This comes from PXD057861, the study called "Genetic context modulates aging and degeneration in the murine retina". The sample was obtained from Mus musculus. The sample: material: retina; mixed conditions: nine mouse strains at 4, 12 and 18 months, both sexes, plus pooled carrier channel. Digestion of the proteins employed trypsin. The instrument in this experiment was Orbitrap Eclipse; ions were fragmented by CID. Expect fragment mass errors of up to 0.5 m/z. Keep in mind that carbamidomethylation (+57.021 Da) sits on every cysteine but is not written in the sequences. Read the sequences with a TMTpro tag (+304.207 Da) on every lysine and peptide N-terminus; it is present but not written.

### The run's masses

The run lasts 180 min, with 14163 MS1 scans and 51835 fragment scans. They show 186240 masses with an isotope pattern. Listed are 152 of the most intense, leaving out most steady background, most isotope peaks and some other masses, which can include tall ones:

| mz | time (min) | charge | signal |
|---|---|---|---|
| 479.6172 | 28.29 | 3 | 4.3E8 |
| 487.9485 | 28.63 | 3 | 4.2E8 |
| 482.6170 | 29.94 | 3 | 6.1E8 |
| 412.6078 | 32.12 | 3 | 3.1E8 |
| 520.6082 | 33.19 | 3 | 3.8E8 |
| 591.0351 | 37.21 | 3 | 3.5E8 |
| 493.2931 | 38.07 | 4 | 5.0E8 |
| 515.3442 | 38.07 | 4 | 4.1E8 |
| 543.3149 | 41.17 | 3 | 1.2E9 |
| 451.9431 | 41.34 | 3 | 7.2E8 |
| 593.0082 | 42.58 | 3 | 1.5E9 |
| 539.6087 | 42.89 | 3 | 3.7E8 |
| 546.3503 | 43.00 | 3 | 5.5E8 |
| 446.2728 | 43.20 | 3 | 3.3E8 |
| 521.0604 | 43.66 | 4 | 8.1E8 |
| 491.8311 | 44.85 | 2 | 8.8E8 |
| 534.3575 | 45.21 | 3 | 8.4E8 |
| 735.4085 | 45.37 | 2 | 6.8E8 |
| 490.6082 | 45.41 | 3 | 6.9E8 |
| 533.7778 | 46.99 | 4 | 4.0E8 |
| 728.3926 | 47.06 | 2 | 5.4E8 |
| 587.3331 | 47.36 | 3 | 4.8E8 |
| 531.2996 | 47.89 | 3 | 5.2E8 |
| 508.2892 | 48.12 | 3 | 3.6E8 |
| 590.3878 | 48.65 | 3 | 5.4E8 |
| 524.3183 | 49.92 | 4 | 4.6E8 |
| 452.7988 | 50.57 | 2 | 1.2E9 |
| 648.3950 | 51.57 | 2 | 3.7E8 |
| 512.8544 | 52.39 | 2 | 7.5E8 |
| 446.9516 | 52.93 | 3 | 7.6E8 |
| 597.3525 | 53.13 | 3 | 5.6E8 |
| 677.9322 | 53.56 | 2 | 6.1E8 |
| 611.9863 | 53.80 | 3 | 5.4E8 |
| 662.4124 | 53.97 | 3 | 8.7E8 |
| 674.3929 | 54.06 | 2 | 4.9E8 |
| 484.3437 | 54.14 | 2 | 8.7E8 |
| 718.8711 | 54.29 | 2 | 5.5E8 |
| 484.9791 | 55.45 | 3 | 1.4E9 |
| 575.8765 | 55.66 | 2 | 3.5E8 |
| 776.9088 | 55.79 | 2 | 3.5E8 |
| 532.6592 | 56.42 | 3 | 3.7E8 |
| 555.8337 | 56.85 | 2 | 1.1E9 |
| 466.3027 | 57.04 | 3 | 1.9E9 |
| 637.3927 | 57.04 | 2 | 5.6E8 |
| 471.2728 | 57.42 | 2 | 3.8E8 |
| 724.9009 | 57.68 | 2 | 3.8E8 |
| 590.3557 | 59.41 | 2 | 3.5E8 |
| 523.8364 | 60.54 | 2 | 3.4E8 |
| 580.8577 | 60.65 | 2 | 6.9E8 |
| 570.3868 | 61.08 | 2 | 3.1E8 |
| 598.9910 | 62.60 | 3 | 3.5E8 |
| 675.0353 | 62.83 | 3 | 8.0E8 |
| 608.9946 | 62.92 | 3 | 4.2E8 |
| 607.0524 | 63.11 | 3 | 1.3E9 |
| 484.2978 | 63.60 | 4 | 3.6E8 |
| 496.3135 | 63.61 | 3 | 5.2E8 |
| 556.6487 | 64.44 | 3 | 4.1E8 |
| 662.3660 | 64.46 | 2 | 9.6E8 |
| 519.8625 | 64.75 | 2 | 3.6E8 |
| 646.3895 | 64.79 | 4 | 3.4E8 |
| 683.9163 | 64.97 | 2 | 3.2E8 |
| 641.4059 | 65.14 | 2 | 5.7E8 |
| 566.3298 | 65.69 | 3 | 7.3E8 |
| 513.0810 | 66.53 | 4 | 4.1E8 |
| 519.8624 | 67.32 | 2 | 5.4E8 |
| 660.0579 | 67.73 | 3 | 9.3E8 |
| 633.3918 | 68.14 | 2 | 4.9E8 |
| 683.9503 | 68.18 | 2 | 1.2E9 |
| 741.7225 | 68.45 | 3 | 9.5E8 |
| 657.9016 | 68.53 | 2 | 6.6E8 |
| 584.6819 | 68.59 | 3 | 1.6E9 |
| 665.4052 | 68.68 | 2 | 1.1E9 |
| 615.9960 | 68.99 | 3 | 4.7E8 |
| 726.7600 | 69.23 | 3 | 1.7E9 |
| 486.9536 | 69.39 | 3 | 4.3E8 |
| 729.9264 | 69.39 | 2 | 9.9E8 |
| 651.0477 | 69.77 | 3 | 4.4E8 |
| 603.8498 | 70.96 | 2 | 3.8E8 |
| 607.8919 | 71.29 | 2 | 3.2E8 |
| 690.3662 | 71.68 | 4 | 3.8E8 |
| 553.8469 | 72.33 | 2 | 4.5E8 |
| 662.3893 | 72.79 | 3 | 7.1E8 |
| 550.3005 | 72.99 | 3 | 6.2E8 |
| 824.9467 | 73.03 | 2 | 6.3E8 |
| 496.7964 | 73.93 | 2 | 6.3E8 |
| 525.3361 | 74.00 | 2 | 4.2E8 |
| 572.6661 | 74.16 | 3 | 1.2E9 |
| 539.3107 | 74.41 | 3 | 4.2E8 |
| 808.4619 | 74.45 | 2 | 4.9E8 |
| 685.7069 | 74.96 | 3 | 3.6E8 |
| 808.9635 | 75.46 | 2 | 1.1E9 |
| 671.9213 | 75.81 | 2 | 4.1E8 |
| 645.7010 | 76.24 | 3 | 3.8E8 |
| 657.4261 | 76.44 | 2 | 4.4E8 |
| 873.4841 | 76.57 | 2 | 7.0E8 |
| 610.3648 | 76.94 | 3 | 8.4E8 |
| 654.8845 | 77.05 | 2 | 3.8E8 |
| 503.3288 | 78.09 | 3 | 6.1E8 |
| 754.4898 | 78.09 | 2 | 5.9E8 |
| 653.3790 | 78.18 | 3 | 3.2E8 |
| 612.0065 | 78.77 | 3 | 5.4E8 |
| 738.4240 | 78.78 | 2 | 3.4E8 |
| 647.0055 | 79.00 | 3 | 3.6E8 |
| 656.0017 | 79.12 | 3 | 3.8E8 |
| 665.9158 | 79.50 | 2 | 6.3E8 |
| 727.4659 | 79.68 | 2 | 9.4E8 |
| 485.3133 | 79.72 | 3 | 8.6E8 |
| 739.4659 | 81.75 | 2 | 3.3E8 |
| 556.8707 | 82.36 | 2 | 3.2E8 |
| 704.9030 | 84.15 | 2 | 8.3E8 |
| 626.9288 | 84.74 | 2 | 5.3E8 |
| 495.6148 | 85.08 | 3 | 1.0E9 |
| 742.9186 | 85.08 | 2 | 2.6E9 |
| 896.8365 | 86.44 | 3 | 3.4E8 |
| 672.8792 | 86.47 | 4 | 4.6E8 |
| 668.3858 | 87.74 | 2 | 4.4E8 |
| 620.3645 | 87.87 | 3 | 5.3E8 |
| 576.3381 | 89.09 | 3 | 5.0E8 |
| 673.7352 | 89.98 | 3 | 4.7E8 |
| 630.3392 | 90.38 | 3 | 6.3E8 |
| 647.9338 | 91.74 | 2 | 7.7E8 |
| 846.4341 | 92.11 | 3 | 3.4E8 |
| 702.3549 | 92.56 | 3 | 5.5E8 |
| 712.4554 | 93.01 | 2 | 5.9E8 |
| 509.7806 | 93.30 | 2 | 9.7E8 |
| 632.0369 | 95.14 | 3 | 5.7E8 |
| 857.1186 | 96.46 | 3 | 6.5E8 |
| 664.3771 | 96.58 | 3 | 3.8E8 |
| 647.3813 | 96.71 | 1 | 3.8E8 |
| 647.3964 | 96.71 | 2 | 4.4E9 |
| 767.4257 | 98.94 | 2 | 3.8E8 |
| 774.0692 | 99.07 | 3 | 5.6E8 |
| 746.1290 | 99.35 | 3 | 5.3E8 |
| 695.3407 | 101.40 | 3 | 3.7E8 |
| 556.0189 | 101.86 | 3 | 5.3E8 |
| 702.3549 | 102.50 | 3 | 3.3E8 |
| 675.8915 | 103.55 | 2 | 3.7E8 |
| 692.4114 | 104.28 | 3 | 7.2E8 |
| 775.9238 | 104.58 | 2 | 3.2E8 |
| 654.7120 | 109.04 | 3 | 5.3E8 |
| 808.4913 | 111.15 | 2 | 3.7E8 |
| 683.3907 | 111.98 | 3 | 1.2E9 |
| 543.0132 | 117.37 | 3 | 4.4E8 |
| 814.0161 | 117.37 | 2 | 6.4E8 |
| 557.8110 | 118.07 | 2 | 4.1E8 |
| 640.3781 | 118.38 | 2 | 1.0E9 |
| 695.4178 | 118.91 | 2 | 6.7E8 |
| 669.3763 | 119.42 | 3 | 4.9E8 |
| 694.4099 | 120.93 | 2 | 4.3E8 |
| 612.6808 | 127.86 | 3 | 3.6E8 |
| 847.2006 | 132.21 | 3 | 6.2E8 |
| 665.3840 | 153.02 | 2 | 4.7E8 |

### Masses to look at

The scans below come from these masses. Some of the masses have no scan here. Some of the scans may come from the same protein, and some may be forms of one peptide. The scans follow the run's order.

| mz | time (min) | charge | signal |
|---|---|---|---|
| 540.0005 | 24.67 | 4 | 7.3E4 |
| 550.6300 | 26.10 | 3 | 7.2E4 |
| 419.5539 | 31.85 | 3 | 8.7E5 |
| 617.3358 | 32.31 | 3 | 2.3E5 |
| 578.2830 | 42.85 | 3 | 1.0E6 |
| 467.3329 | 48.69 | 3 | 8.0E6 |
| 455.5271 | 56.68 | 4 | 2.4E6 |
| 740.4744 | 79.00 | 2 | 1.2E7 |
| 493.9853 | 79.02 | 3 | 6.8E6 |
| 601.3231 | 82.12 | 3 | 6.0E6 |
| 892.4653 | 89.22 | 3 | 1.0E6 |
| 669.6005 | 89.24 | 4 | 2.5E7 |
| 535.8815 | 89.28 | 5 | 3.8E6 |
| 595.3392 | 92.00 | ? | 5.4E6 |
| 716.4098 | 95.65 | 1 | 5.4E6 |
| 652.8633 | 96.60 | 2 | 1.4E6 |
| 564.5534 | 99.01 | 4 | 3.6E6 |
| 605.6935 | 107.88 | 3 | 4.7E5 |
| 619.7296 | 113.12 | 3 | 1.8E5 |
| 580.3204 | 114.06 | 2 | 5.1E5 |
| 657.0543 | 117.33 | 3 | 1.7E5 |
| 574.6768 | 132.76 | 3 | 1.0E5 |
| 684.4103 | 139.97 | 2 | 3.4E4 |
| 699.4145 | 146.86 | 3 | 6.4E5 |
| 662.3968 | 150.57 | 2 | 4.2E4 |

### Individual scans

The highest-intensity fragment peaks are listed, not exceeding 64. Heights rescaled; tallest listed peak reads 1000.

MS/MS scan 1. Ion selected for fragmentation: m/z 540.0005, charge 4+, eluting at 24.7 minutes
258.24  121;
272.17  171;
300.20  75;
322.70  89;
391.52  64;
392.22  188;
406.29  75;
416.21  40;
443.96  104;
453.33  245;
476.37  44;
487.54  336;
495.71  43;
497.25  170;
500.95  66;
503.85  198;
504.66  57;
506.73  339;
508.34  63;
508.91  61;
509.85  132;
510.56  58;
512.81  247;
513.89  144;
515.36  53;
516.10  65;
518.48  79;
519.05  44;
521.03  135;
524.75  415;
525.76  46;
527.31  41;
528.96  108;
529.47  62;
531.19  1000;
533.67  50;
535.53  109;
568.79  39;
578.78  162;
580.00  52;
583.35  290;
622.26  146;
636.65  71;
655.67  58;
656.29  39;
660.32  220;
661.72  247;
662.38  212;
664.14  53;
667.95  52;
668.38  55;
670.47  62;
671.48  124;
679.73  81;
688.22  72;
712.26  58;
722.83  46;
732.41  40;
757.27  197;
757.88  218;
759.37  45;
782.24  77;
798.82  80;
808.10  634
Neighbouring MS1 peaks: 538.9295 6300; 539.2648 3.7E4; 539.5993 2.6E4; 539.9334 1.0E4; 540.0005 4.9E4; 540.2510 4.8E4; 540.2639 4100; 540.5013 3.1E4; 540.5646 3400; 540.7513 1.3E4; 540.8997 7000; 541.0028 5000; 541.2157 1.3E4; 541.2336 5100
Likeliest peptide: THTGERPYECTECGR
Confidence: high
From: Zinc finger protein 691 (Znf691, Q3TDE8)
Ions assigned: {"272.17": "b2^2", "322.70": "b3^2", "392.22": "y3", "406.29": "b1", "512.81": "b10^3", "515.36": "a2", "521.03": "y4", "535.53": "precursor-18^4", "622.26": "y5", "757.27": "y12^2", "782.24": "y6", "808.10": "y13^2"}

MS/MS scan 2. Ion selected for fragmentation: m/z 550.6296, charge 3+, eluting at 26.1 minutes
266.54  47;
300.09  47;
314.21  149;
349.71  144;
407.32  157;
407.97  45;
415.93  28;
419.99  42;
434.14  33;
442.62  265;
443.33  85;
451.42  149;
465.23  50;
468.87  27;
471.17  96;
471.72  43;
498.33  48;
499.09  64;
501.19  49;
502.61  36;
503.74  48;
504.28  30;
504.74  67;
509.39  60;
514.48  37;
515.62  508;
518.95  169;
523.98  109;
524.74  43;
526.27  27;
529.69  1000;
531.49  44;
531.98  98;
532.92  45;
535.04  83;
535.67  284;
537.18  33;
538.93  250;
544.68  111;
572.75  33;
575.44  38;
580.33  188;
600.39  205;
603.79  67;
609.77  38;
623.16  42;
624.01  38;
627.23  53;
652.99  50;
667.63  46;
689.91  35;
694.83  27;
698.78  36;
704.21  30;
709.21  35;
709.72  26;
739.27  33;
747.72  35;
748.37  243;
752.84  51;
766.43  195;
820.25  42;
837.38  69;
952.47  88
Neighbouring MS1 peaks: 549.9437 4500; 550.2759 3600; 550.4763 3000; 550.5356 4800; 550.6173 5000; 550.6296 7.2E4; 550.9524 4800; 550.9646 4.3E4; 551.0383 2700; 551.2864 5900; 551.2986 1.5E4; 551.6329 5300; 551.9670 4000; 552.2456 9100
Likeliest peptide: QGHADAGEEK
Confidence: high
From: Grifin (Grifin, Q9D1U0)
Ions assigned: {"314.21": "b3^2", "349.71": "b4^2", "407.32": "b5^2", "442.62": "b6^2", "451.42": "y1", "471.17": "b7^2", "535.67": "b8^2", "544.68": "precursor-18^3", "580.33": "y2", "600.39": "b9^2 or y9-18^2", "748.37": "y4-18", "766.43": "y4", "837.38": "y5", "952.47": "y6"}

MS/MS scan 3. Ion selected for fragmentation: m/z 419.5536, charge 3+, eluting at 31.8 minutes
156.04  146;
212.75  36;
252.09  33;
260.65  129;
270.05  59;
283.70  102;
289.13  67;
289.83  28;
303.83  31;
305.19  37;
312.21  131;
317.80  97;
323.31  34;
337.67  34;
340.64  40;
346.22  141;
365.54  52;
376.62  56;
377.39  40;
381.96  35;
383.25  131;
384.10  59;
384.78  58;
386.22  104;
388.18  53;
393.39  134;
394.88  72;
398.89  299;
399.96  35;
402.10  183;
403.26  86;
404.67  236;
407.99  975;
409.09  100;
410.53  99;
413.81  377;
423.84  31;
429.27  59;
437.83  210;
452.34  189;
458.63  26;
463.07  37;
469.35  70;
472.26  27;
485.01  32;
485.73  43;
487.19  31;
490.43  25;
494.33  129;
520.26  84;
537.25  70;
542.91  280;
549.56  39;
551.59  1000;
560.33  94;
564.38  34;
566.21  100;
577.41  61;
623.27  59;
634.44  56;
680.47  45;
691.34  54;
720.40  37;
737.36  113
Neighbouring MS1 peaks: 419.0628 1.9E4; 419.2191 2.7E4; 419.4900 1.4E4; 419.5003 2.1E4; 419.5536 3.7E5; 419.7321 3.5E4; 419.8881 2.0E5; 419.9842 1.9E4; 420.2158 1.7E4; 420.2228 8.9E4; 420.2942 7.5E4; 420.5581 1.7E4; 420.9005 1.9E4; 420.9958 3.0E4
Likeliest peptide: FNGGGHINH
Confidence: high
From: Superoxide dismutase [Mn], mitochondrial (Sod2, P09671)
Ions assigned: {"156.04": "y1", "260.65": "y4^2", "270.05": "y2", "289.13": "y5^2", "317.80": "y6^2", "346.22": "y7^2", "383.25": "y3", "413.81": "precursor-18^3", "437.83": "b6^2", "452.34": "b1", "494.33": "b7^2", "520.26": "y4", "551.59": "b8^2", "566.21": "b2", "577.41": "y5", "623.27": "b3", "680.47": "b4", "691.34": "y7", "737.36": "b5"}

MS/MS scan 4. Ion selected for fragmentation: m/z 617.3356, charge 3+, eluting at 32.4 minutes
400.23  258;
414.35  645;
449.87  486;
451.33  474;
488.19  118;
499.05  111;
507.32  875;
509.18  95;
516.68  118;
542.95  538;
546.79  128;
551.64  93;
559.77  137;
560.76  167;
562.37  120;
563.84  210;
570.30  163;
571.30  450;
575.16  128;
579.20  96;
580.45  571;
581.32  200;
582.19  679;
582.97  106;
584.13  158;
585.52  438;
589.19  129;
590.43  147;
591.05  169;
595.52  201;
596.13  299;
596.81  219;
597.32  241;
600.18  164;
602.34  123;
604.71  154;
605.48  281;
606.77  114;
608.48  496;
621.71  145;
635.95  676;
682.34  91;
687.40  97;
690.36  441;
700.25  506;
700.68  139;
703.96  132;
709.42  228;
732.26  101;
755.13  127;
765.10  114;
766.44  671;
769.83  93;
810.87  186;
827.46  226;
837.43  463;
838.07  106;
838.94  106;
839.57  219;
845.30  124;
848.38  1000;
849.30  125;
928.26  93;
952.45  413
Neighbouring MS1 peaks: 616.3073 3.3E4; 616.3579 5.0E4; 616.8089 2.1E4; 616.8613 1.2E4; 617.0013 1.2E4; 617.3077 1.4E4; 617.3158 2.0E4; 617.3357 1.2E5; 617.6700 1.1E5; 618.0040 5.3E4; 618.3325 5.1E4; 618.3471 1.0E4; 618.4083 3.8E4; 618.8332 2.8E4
Against scan 2, the neutral mass is about 200.12 Da heavier. The peaks in common include scan 2's y1, y2, y4, y5 and y6. Shifted by that mass, divided by the ion's charge: scan 2's b3^2 to 414.35 (b5^2 here), b4^2 to 449.87 (b6^2 here), b5^2 to 507.32 (b7^2 here), b6^2 to 542.95 (b8^2 here), b7^2 to 571.30 (b9^2 here).
Likeliest peptide: TVQGHADAGEEK
Confidence: high
From: Grifin (Grifin, Q9D1U0)
Ions assigned: {"414.35": "b5^2", "449.87": "b6^2", "451.33": "y1", "507.32": "b7^2", "542.95": "b8^2", "562.37": "y2-18 or b9-18^2", "571.30": "b9^2", "580.45": "y2", "581.32": "y2 13C", "635.95": "b10^2", "690.36": "b4", "700.25": "b11^2", "709.42": "y3", "766.44": "y4", "827.46": "b5", "837.43": "y5", "952.45": "y6"}

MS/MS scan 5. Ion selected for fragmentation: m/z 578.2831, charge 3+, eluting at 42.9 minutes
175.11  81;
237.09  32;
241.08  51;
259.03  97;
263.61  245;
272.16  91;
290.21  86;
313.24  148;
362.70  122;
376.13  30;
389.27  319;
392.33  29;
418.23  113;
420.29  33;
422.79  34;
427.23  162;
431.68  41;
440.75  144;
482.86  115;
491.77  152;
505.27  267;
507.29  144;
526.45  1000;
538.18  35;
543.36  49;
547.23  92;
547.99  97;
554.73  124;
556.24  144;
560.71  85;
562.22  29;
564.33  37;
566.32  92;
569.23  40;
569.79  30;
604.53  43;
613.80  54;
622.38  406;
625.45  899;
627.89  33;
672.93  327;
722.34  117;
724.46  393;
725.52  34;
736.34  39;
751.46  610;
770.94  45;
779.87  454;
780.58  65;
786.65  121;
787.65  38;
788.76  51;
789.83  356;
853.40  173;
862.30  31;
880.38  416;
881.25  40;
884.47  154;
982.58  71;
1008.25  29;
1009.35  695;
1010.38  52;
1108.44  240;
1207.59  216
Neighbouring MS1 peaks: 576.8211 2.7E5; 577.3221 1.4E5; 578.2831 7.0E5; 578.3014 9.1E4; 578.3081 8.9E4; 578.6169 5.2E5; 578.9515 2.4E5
Likeliest peptide: SDDEEEVVHVDR
Confidence: high
From: Syntaxin-1B (Stx1b, P61264)
Ions assigned: {"175.11": "y1", "263.61": "y4^2", "272.16": "y2-18", "290.21": "y2", "313.24": "y5^2", "362.70": "y6^2", "389.27": "y3", "392.33": "b1", "418.23": "y7-18^2", "427.23": "y7^2", "440.75": "b5^2", "482.86": "y8-18^2", "491.77": "y8^2", "505.27": "b6^2", "507.29": "b2", "526.45": "y4", "554.73": "b7^2", "556.24": "y9^2", "613.80": "y10^2", "622.38": "b3", "625.45": "y5", "672.93": "b9^2", "722.34": "b10^2", "724.46": "y6", "725.52": "y6 13C", "751.46": "b4", "770.94": "b11-18^2", "779.87": "b11^2", "853.40": "y7", "880.38": "b5", "881.25": "b5 13C", "982.58": "y8", "1009.35": "b6", "1010.38": "b6 13C", "1108.44": "b7", "1207.59": "b8"}

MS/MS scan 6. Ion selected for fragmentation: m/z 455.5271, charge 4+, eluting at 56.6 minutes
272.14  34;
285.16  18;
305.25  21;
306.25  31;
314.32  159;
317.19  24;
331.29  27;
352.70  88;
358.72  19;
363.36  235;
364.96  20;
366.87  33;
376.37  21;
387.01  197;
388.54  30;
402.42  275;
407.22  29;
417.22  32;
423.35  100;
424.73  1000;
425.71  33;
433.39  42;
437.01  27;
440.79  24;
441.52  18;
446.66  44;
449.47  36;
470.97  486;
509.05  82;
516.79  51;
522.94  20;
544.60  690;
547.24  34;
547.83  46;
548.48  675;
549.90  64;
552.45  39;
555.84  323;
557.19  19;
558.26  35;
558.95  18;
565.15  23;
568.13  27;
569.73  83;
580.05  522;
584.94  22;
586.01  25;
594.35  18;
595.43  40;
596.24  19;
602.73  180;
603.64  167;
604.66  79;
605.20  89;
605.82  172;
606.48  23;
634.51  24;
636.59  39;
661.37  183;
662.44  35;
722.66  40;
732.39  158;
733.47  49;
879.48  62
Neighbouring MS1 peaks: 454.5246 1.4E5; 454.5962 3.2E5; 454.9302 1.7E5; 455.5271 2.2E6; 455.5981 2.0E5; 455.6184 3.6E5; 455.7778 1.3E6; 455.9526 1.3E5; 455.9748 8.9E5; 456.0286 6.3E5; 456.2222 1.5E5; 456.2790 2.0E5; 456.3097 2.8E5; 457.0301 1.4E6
Likeliest peptide: AGDIAFHVKPR
Confidence: high
From: Grifin (Grifin, Q9D1U0)
Ions assigned: {"272.14": "y2", "314.32": "y5^3", "352.70": "y3^2", "363.36": "y6^3", "376.37": "b1", "387.01": "y7^3", "402.42": "y4^2", "424.73": "y8^3", "433.39": "b2", "470.97": "y5^2", "509.05": "b7^2", "544.60": "y6^2", "548.48": "b3", "558.26": "b8^2", "580.05": "y7^2", "636.59": "y8^2", "661.37": "b4", "662.44": "b4 13C", "722.66": "y10^2", "732.39": "b5", "733.47": "b5 13C", "879.48": "b6"}

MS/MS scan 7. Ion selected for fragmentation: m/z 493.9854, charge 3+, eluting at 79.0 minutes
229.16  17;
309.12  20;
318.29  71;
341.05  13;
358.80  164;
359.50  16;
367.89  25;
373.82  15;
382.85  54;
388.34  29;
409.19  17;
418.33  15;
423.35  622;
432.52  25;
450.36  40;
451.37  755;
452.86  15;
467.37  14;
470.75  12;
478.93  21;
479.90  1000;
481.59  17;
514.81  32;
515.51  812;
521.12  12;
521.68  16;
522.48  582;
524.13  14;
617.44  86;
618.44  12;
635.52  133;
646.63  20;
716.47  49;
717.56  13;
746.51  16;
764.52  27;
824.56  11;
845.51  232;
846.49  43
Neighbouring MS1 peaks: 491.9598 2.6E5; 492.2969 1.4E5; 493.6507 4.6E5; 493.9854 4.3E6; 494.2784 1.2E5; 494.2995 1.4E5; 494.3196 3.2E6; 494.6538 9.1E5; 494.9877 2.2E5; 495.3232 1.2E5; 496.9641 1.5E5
Likeliest peptide: LAQVELAK
Confidence: high
From: Grifin (Grifin, Q9D1U0)
Ions assigned: {"318.29": "y3^2", "358.80": "b4^2", "382.85": "y4^2", "423.35": "b5^2", "432.52": "y5^2", "451.37": "y1", "479.90": "b6^2", "515.51": "b7^2", "522.48": "y2", "617.44": "b3", "618.44": "b3 13C", "635.52": "y3", "716.47": "b4", "717.56": "b4 13C", "764.52": "y4", "845.51": "b5", "846.49": "b5 13C"}

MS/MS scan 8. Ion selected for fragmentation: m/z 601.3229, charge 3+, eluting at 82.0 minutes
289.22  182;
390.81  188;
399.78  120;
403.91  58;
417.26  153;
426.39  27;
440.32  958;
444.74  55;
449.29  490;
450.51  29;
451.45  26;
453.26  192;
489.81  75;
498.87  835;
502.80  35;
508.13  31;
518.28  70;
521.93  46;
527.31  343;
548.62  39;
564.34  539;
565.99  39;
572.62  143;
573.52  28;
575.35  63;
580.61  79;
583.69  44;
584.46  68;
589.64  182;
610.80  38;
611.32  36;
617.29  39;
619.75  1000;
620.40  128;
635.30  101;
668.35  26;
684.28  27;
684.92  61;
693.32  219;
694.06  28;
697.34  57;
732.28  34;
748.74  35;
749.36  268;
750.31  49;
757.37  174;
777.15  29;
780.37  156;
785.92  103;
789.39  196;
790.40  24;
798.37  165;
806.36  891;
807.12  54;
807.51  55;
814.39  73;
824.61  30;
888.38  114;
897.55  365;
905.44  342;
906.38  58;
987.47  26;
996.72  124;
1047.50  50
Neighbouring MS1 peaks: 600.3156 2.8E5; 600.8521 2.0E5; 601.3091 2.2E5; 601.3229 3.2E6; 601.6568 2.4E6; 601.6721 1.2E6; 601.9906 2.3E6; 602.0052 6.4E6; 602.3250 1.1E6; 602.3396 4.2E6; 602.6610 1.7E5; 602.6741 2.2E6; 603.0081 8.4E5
Likeliest peptide: FSSATVVGNAFQGGR
Confidence: high
From: Grifin (Grifin, Q9D1U0)
Ions assigned: {"289.22": "y3", "399.78": "b5^2", "403.91": "y8^2", "417.26": "y4", "449.29": "b6^2", "453.26": "y9^2", "498.87": "b7^2", "502.80": "y10^2", "527.31": "b8^2", "564.34": "y5", "584.46": "b9^2", "619.75": "b10^2", "635.30": "y6", "693.32": "b11^2", "697.34": "b4", "749.36": "y7", "750.31": "y7 13C", "757.37": "b12^2", "780.37": "b5-18", "785.92": "b13^2", "789.39": "y8-17", "790.40": "y8-17 13C", "798.37": "b5", "806.36": "y8", "897.55": "b6", "905.44": "y9", "906.38": "y9 13C", "996.72": "b7"}

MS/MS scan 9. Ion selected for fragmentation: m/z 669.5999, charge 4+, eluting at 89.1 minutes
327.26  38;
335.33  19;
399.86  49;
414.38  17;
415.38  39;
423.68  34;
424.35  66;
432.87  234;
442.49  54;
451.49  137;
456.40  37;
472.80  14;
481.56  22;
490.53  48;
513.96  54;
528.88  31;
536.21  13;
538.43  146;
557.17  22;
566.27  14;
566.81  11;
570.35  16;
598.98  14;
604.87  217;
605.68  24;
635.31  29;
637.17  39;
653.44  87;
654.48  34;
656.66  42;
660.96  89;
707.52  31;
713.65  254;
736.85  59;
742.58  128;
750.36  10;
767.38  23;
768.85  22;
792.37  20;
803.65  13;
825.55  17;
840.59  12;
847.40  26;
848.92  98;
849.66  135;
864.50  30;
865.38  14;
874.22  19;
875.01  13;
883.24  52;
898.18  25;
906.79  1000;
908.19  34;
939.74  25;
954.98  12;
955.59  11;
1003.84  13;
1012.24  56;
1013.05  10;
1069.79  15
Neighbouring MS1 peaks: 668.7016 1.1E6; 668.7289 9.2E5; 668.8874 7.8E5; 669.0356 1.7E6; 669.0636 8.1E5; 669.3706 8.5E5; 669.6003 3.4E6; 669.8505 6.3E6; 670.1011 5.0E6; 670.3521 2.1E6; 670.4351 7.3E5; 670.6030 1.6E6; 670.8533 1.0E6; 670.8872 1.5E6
Likeliest peptide: HLNEIDLFHCIDPNDSK
Confidence: high
From: Prostaglandin E synthase 3 (Ptges3, Q9R0Q7)
Ions assigned: {"399.86": "b4^2", "432.87": "y5^2", "442.49": "b1", "451.49": "y1", "456.40": "b5^2", "490.53": "y6^2", "513.96": "b6^2", "538.43": "y2", "604.87": "b12^3", "653.44": "y3", "654.48": "y3 13C", "713.65": "b15^3", "742.58": "b16^3", "767.38": "y4", "848.92": "b11^2", "864.50": "y5", "865.38": "y5 13C", "883.24": "y12^2", "906.79": "b12^2", "939.74": "y13^2", "1012.24": "b14^2"}

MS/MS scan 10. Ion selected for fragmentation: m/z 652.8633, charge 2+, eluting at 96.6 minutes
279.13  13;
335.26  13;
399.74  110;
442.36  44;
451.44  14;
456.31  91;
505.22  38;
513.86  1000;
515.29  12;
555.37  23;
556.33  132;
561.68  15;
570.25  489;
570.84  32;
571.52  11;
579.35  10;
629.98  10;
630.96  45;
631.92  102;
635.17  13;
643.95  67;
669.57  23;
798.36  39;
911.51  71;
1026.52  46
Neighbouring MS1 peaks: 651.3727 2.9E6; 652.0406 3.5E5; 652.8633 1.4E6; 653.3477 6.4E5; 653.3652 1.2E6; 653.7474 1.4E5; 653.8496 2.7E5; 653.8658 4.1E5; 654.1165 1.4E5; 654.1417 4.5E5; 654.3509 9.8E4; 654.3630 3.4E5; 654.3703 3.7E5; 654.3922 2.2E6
Relative to scan 9, the neutral mass is about 1370.66 Da lighter. Recurring here: scan 9's b1, b4^2, b5^2 and b6^2.
Likeliest peptide: HLNEIDLF
Confidence: high
From: Prostaglandin E synthase 3 (Ptges3, Q9R0Q7)
Ions assigned: {"279.13": "y2", "399.74": "b4^2", "442.36": "b1", "456.31": "b5^2", "513.86": "b6^2", "555.37": "b2", "570.25": "b7^2", "643.95": "precursor-18^2", "669.57": "b3", "798.36": "b4", "911.51": "b5", "1026.52": "b6"}

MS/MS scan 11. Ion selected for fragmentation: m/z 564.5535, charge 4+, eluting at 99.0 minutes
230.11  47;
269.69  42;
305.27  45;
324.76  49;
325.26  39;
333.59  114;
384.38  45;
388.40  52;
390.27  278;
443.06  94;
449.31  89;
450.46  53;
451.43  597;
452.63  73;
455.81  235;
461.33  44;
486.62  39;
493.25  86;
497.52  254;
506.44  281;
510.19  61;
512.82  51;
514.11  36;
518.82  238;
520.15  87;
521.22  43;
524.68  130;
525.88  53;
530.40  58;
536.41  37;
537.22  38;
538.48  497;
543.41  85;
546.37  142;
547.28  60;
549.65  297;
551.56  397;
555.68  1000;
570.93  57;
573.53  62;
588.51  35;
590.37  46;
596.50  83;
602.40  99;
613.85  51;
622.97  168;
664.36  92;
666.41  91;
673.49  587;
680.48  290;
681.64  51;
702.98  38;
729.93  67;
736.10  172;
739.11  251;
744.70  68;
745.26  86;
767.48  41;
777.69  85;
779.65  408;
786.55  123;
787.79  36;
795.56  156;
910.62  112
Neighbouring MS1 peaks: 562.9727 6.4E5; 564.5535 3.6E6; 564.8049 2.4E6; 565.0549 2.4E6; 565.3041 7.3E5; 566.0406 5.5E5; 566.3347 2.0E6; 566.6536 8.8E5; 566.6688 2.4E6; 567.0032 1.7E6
Likeliest peptide: FVEVMTEYNATQSK
Confidence: high
From: Syntaxin-1B (Stx1b, P61264)
Ions assigned: {"384.38": "y4^2", "451.43": "y1", "452.63": "y1 13C", "538.48": "y2", "551.56": "b2", "570.93": "b7^2", "622.97": "y8^2", "666.41": "y3", "673.49": "y9^2", "680.48": "b3", "681.64": "b3 13C", "736.10": "b10-18^2", "739.11": "y10^2", "745.26": "b10^2", "767.48": "y4", "779.65": "b4", "786.55": "b11-18^2", "795.56": "b11^2", "910.62": "b5"}

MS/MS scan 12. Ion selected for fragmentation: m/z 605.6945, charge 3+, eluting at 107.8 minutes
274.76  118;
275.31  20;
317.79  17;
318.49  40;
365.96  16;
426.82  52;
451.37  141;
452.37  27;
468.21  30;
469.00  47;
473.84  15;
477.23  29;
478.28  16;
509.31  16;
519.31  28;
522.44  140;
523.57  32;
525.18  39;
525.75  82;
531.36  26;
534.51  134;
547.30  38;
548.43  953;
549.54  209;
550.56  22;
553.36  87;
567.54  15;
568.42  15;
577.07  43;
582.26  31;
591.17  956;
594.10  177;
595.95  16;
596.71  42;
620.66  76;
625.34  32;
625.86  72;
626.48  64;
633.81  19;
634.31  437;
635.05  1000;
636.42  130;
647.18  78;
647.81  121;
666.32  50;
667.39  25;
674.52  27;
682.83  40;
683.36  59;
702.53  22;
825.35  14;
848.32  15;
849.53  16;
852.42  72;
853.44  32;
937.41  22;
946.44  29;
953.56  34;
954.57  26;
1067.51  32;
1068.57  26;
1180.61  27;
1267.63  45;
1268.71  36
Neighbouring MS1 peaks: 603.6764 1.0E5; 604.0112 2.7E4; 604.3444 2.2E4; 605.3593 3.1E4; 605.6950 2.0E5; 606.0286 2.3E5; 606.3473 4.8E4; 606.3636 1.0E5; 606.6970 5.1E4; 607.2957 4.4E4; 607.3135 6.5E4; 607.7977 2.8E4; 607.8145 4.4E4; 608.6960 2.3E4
Likeliest peptide: TIFWTNLSPK
Confidence: high
From: Superoxide dismutase [Mn], mitochondrial (Sod2, P09671)
Ions assigned: {"274.76": "y2^2", "451.37": "y1", "452.37": "y1 13C", "477.23": "b5^2", "519.31": "b2", "525.75": "b6-18^2 or b6-17^2", "531.36": "y2-17", "534.51": "b6^2", "548.43": "y2", "549.54": "y2 13C", "591.17": "b7^2", "625.34": "b8-18^2", "634.31": "b8^2", "666.32": "b3", "667.39": "b3 13C", "682.83": "b9^2", "852.42": "b4", "853.44": "b4 13C", "953.56": "b5", "954.57": "b5 13C", "1067.51": "b6", "1068.57": "b6 13C", "1180.61": "b7", "1267.63": "b8", "1268.71": "b8 13C"}

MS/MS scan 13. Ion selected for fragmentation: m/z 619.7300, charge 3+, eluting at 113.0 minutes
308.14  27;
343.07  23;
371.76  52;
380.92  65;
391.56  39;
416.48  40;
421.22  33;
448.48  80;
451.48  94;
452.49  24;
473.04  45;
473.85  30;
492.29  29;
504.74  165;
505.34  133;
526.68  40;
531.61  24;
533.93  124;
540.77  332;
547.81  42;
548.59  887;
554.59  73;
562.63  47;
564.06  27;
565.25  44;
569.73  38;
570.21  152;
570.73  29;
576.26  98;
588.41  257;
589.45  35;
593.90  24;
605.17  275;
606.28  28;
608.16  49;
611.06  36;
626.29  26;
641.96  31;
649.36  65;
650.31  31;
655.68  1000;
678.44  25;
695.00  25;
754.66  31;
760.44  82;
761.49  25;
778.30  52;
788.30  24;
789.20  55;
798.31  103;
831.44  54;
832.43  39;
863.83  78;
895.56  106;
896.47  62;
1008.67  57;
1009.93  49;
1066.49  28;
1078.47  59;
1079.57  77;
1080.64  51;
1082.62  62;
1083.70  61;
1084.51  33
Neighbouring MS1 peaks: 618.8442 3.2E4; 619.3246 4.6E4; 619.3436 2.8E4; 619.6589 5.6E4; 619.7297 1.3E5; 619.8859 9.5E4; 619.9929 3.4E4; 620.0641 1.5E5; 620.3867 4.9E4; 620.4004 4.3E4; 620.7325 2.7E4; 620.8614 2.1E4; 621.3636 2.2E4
Likeliest peptide: GIIPPILAETPK
Confidence: high
From: Mitochondrial 2-oxodicarboxylate carrier (Slc25a21, Q8BZ09)
Ions assigned: {"448.48": "b6^2", "451.48": "y1", "452.49": "y1 13C", "504.74": "b7^2", "540.77": "b8^2", "548.59": "y2", "570.21": "b3-18", "588.41": "b3", "589.45": "b3 13C", "605.17": "b9^2", "649.36": "y3", "650.31": "y3 13C", "655.68": "b10^2", "760.44": "y4-18", "831.44": "y5-18", "895.56": "b6", "896.47": "b6 13C", "1008.67": "b7", "1079.57": "b8", "1080.64": "b8 13C"}

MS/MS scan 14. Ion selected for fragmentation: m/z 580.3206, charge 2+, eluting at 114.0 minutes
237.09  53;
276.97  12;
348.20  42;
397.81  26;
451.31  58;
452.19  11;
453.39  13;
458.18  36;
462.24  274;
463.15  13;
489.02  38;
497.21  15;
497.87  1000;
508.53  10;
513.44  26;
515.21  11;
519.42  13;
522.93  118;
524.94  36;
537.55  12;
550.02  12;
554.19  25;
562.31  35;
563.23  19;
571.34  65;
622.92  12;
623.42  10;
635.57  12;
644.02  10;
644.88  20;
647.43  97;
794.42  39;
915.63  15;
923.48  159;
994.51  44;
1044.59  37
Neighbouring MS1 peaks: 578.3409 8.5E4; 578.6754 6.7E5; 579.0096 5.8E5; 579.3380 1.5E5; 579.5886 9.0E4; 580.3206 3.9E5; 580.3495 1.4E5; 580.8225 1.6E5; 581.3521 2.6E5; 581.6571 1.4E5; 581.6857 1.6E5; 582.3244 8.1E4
Likeliest peptide: TLQFEAF
Confidence: high
From: Grifin (Grifin, Q9D1U0)
Ions assigned: {"237.09": "y2", "348.20": "y3-18", "571.34": "precursor-18^2", "647.43": "b3", "794.42": "b4", "923.48": "b5", "994.51": "b6"}

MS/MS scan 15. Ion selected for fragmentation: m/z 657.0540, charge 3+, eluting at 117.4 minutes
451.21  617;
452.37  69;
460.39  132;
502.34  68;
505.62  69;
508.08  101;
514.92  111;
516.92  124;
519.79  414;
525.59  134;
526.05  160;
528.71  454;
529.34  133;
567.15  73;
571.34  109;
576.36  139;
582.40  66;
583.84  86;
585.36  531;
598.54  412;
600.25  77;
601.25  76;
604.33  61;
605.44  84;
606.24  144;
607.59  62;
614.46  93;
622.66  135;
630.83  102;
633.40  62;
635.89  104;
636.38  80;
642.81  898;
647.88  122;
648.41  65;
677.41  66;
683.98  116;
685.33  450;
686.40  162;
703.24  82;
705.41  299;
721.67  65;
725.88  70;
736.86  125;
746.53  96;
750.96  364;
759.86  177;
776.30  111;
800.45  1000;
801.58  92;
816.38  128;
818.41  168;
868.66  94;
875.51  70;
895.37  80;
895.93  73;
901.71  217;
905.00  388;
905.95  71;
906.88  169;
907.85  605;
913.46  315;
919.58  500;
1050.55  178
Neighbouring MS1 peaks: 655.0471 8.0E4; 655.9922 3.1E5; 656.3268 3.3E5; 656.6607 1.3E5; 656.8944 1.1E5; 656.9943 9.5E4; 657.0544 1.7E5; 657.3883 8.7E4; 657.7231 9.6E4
Likeliest peptide: IMGVLTHLDSFK
Confidence: high
From: MKIAA0187 protein (Bms1, Q6ZQH0)
Ions assigned: {"451.21": "y1", "452.37": "y1 13C", "460.39": "b6^2", "519.79": "b7-18^2", "526.05": "y6^2", "528.71": "b7^2", "576.36": "y7^2 or b8-18^2", "585.36": "b8^2", "598.54": "y2", "606.24": "b3", "642.81": "b9^2", "685.33": "y3", "705.41": "b4", "750.96": "b11-18^2", "759.86": "b11^2", "776.30": "y11^2", "800.45": "y4", "801.58": "y4 13C", "818.41": "b5", "913.46": "y5", "919.58": "b6", "1050.55": "y6"}

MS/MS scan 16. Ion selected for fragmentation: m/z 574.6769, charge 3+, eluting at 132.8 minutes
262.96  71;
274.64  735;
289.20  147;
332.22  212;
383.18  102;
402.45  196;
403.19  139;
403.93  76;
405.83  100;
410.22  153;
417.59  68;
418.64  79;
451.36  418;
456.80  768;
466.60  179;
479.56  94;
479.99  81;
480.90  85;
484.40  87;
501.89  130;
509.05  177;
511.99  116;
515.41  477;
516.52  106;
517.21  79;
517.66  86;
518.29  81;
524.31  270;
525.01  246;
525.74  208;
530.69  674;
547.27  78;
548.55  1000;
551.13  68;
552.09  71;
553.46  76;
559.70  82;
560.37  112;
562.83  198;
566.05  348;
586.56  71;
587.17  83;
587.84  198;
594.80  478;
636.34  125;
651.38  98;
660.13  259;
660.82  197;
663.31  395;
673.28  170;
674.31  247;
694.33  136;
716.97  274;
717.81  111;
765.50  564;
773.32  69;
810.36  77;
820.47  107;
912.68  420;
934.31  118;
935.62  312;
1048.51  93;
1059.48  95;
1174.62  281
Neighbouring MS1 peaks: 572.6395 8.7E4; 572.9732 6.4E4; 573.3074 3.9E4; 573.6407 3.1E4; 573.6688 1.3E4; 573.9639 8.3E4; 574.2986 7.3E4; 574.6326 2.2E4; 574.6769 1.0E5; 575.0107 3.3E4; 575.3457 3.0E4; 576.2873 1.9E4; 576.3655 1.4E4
Likeliest peptide: LLYAFFDPK
Confidence: high
From: Oligophrenin-1 (Ophn1, Q99J31)
Ions assigned: {"274.64": "y2^2", "332.22": "y3^2", "383.18": "b4^2", "405.83": "y4^2", "451.36": "y1", "456.80": "b5^2", "479.56": "y5^2", "530.69": "b6^2", "548.55": "y2", "636.34": "b8^2", "663.31": "y3", "694.33": "b3", "765.50": "b4", "810.36": "y4", "912.68": "b5", "1059.48": "b6", "1174.62": "b7"}

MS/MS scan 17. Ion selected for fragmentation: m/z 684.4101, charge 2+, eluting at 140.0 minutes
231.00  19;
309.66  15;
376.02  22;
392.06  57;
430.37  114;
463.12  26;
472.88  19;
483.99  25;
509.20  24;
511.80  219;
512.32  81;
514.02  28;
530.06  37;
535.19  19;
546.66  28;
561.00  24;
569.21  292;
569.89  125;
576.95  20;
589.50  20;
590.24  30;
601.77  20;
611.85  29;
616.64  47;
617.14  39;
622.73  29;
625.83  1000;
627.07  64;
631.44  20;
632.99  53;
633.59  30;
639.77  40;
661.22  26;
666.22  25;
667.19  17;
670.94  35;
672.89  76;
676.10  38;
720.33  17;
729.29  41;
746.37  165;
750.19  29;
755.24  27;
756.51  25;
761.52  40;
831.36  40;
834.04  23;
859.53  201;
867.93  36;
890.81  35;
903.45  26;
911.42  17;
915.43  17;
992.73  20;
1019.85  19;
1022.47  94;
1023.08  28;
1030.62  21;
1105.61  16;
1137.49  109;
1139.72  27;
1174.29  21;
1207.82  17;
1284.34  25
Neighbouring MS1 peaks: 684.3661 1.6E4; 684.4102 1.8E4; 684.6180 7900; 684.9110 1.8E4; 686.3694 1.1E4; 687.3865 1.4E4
Likeliest peptide: ATGVLLYDLV
Confidence: fairly high
From: Glutamine--tRNA ligase (Qars1, Q8BML9)
Ions assigned: {"231.00": "y2", "376.02": "b1", "509.20": "y4", "746.37": "b5", "859.53": "b6", "1022.47": "b7", "1137.49": "b8"}

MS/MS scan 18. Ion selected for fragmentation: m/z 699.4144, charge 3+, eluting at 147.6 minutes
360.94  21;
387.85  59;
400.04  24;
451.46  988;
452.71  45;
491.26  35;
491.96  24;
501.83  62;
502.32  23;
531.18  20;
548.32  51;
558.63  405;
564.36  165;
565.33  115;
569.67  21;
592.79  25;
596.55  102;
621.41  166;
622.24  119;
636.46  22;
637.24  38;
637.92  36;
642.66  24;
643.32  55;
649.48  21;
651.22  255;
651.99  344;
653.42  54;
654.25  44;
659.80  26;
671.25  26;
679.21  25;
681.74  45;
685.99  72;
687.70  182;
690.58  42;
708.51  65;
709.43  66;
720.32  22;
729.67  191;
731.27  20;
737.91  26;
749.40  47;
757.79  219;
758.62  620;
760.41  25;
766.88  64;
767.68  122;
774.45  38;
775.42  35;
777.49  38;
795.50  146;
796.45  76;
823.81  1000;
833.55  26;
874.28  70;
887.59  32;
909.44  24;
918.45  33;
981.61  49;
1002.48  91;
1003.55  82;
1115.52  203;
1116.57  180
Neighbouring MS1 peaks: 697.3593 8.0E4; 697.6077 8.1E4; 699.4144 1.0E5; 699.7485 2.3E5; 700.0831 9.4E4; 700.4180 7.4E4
Likeliest peptide: LENILDIWSSGLK
Confidence: high
From: Centrosomal protein POC5 (Poc5, Q9DBS8)
Ions assigned: {"451.46": "y1", "491.26": "y6^2", "558.63": "b7^2", "564.36": "y2", "596.55": "y8-18^2", "621.41": "y3", "651.22": "b8^2", "708.51": "y4", "729.67": "b10-18^2", "774.45": "b4", "777.49": "y5-18", "795.50": "y5", "796.45": "y5 13C", "823.81": "b12^2", "887.59": "b5", "981.61": "y6", "1002.48": "b6", "1115.52": "b7", "1116.57": "b7 13C"}

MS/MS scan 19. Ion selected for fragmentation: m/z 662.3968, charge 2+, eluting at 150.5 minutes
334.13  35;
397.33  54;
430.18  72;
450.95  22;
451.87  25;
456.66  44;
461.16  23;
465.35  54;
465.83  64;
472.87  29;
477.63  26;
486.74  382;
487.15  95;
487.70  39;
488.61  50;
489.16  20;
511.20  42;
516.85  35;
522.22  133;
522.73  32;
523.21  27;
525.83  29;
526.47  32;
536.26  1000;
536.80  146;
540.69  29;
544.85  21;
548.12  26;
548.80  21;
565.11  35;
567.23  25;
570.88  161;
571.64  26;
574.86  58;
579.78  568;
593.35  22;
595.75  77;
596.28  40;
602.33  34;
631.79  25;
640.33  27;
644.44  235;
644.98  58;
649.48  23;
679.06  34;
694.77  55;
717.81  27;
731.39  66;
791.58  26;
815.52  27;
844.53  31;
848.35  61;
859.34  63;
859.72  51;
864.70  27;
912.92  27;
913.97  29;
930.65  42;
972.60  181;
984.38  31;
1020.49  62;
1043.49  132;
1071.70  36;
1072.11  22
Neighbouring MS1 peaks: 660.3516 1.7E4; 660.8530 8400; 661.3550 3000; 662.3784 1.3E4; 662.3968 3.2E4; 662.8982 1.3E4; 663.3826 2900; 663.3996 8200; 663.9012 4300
Likeliest peptide: ALLEQLVSF
Confidence: fairly high
From: Nuclear receptor coactivator 1 (Ncoa1, P70365)
Ions assigned: {"334.13": "y3-18", "465.35": "y4", "593.35": "y5", "602.33": "b3", "731.39": "b4", "972.60": "b6", "1071.70": "b7"}

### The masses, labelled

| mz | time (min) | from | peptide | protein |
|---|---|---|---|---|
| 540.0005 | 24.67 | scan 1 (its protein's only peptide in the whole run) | THTGERPYECTECGR | Znf691 (rests on one peptide) |
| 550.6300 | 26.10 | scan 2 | QGHADAGEEK | Grifin |
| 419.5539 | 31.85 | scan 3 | FNGGGHINH | Sod2 |
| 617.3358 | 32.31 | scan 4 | TVQGHADAGEEK | Grifin |
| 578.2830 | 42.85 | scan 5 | SDDEEEVVHVDR | Stx1b |
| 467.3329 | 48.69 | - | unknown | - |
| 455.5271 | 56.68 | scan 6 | AGDIAFHVKPR | Grifin |
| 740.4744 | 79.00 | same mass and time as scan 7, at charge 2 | LAQVELAK | Grifin |
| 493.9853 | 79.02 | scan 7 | LAQVELAK | Grifin |
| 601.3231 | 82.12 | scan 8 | FSSATVVGNAFQGGR | Grifin |
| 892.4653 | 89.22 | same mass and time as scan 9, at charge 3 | HLNEIDLFHCIDPNDSK | Ptges3 |
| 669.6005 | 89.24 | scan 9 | HLNEIDLFHCIDPNDSK | Ptges3 |
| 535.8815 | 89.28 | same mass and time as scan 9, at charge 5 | HLNEIDLFHCIDPNDSK | Ptges3 |
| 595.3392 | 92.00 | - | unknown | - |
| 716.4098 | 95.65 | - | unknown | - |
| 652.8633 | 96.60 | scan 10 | HLNEIDLF | Ptges3 |
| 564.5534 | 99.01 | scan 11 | FVEVMTEYNATQSK | Stx1b |
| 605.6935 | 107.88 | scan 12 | TIFWTNLSPK | Sod2 |
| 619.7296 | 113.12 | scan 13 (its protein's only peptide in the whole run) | GIIPPILAETPK | Slc25a21 (rests on one peptide) |
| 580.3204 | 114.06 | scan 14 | TLQFEAF | Grifin |
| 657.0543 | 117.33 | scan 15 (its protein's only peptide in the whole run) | IMGVLTHLDSFK | Bms1 (rests on one peptide) |
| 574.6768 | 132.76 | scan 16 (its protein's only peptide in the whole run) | LLYAFFDPK | Ophn1 (rests on one peptide) |
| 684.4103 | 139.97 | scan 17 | ATGVLLYDLV | Qars1 |
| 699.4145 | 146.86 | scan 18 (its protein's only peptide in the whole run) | LENILDIWSSGLK | Poc5 (rests on one peptide) |
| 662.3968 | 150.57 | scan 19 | ALLEQLVSF | Ncoa1 |

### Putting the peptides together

- Scans 2, 4, 6, 7, 8 and 14: 6 peptides of Grifin (Grifin, Q9D1U0). These scans cover residues 2-8, 20-31, 40-65 and 127-134 of its 144 residues.
- Scans 3 and 12: 2 peptides of Superoxide dismutase [Mn], mitochondrial (Sod2, P09671). These scans cover residues 90-108 of its 222 residues.
- Scans 5 and 11: 2 peptides of Syntaxin-1B (Stx1b, P61264). These scans cover residues 14-25 and 126-139 of its 288 residues.
- Scans 9 and 10: 2 peptides of Prostaglandin E synthase 3 (Ptges3, Q9R0Q7). These scans cover residues 49-65 of its 160 residues.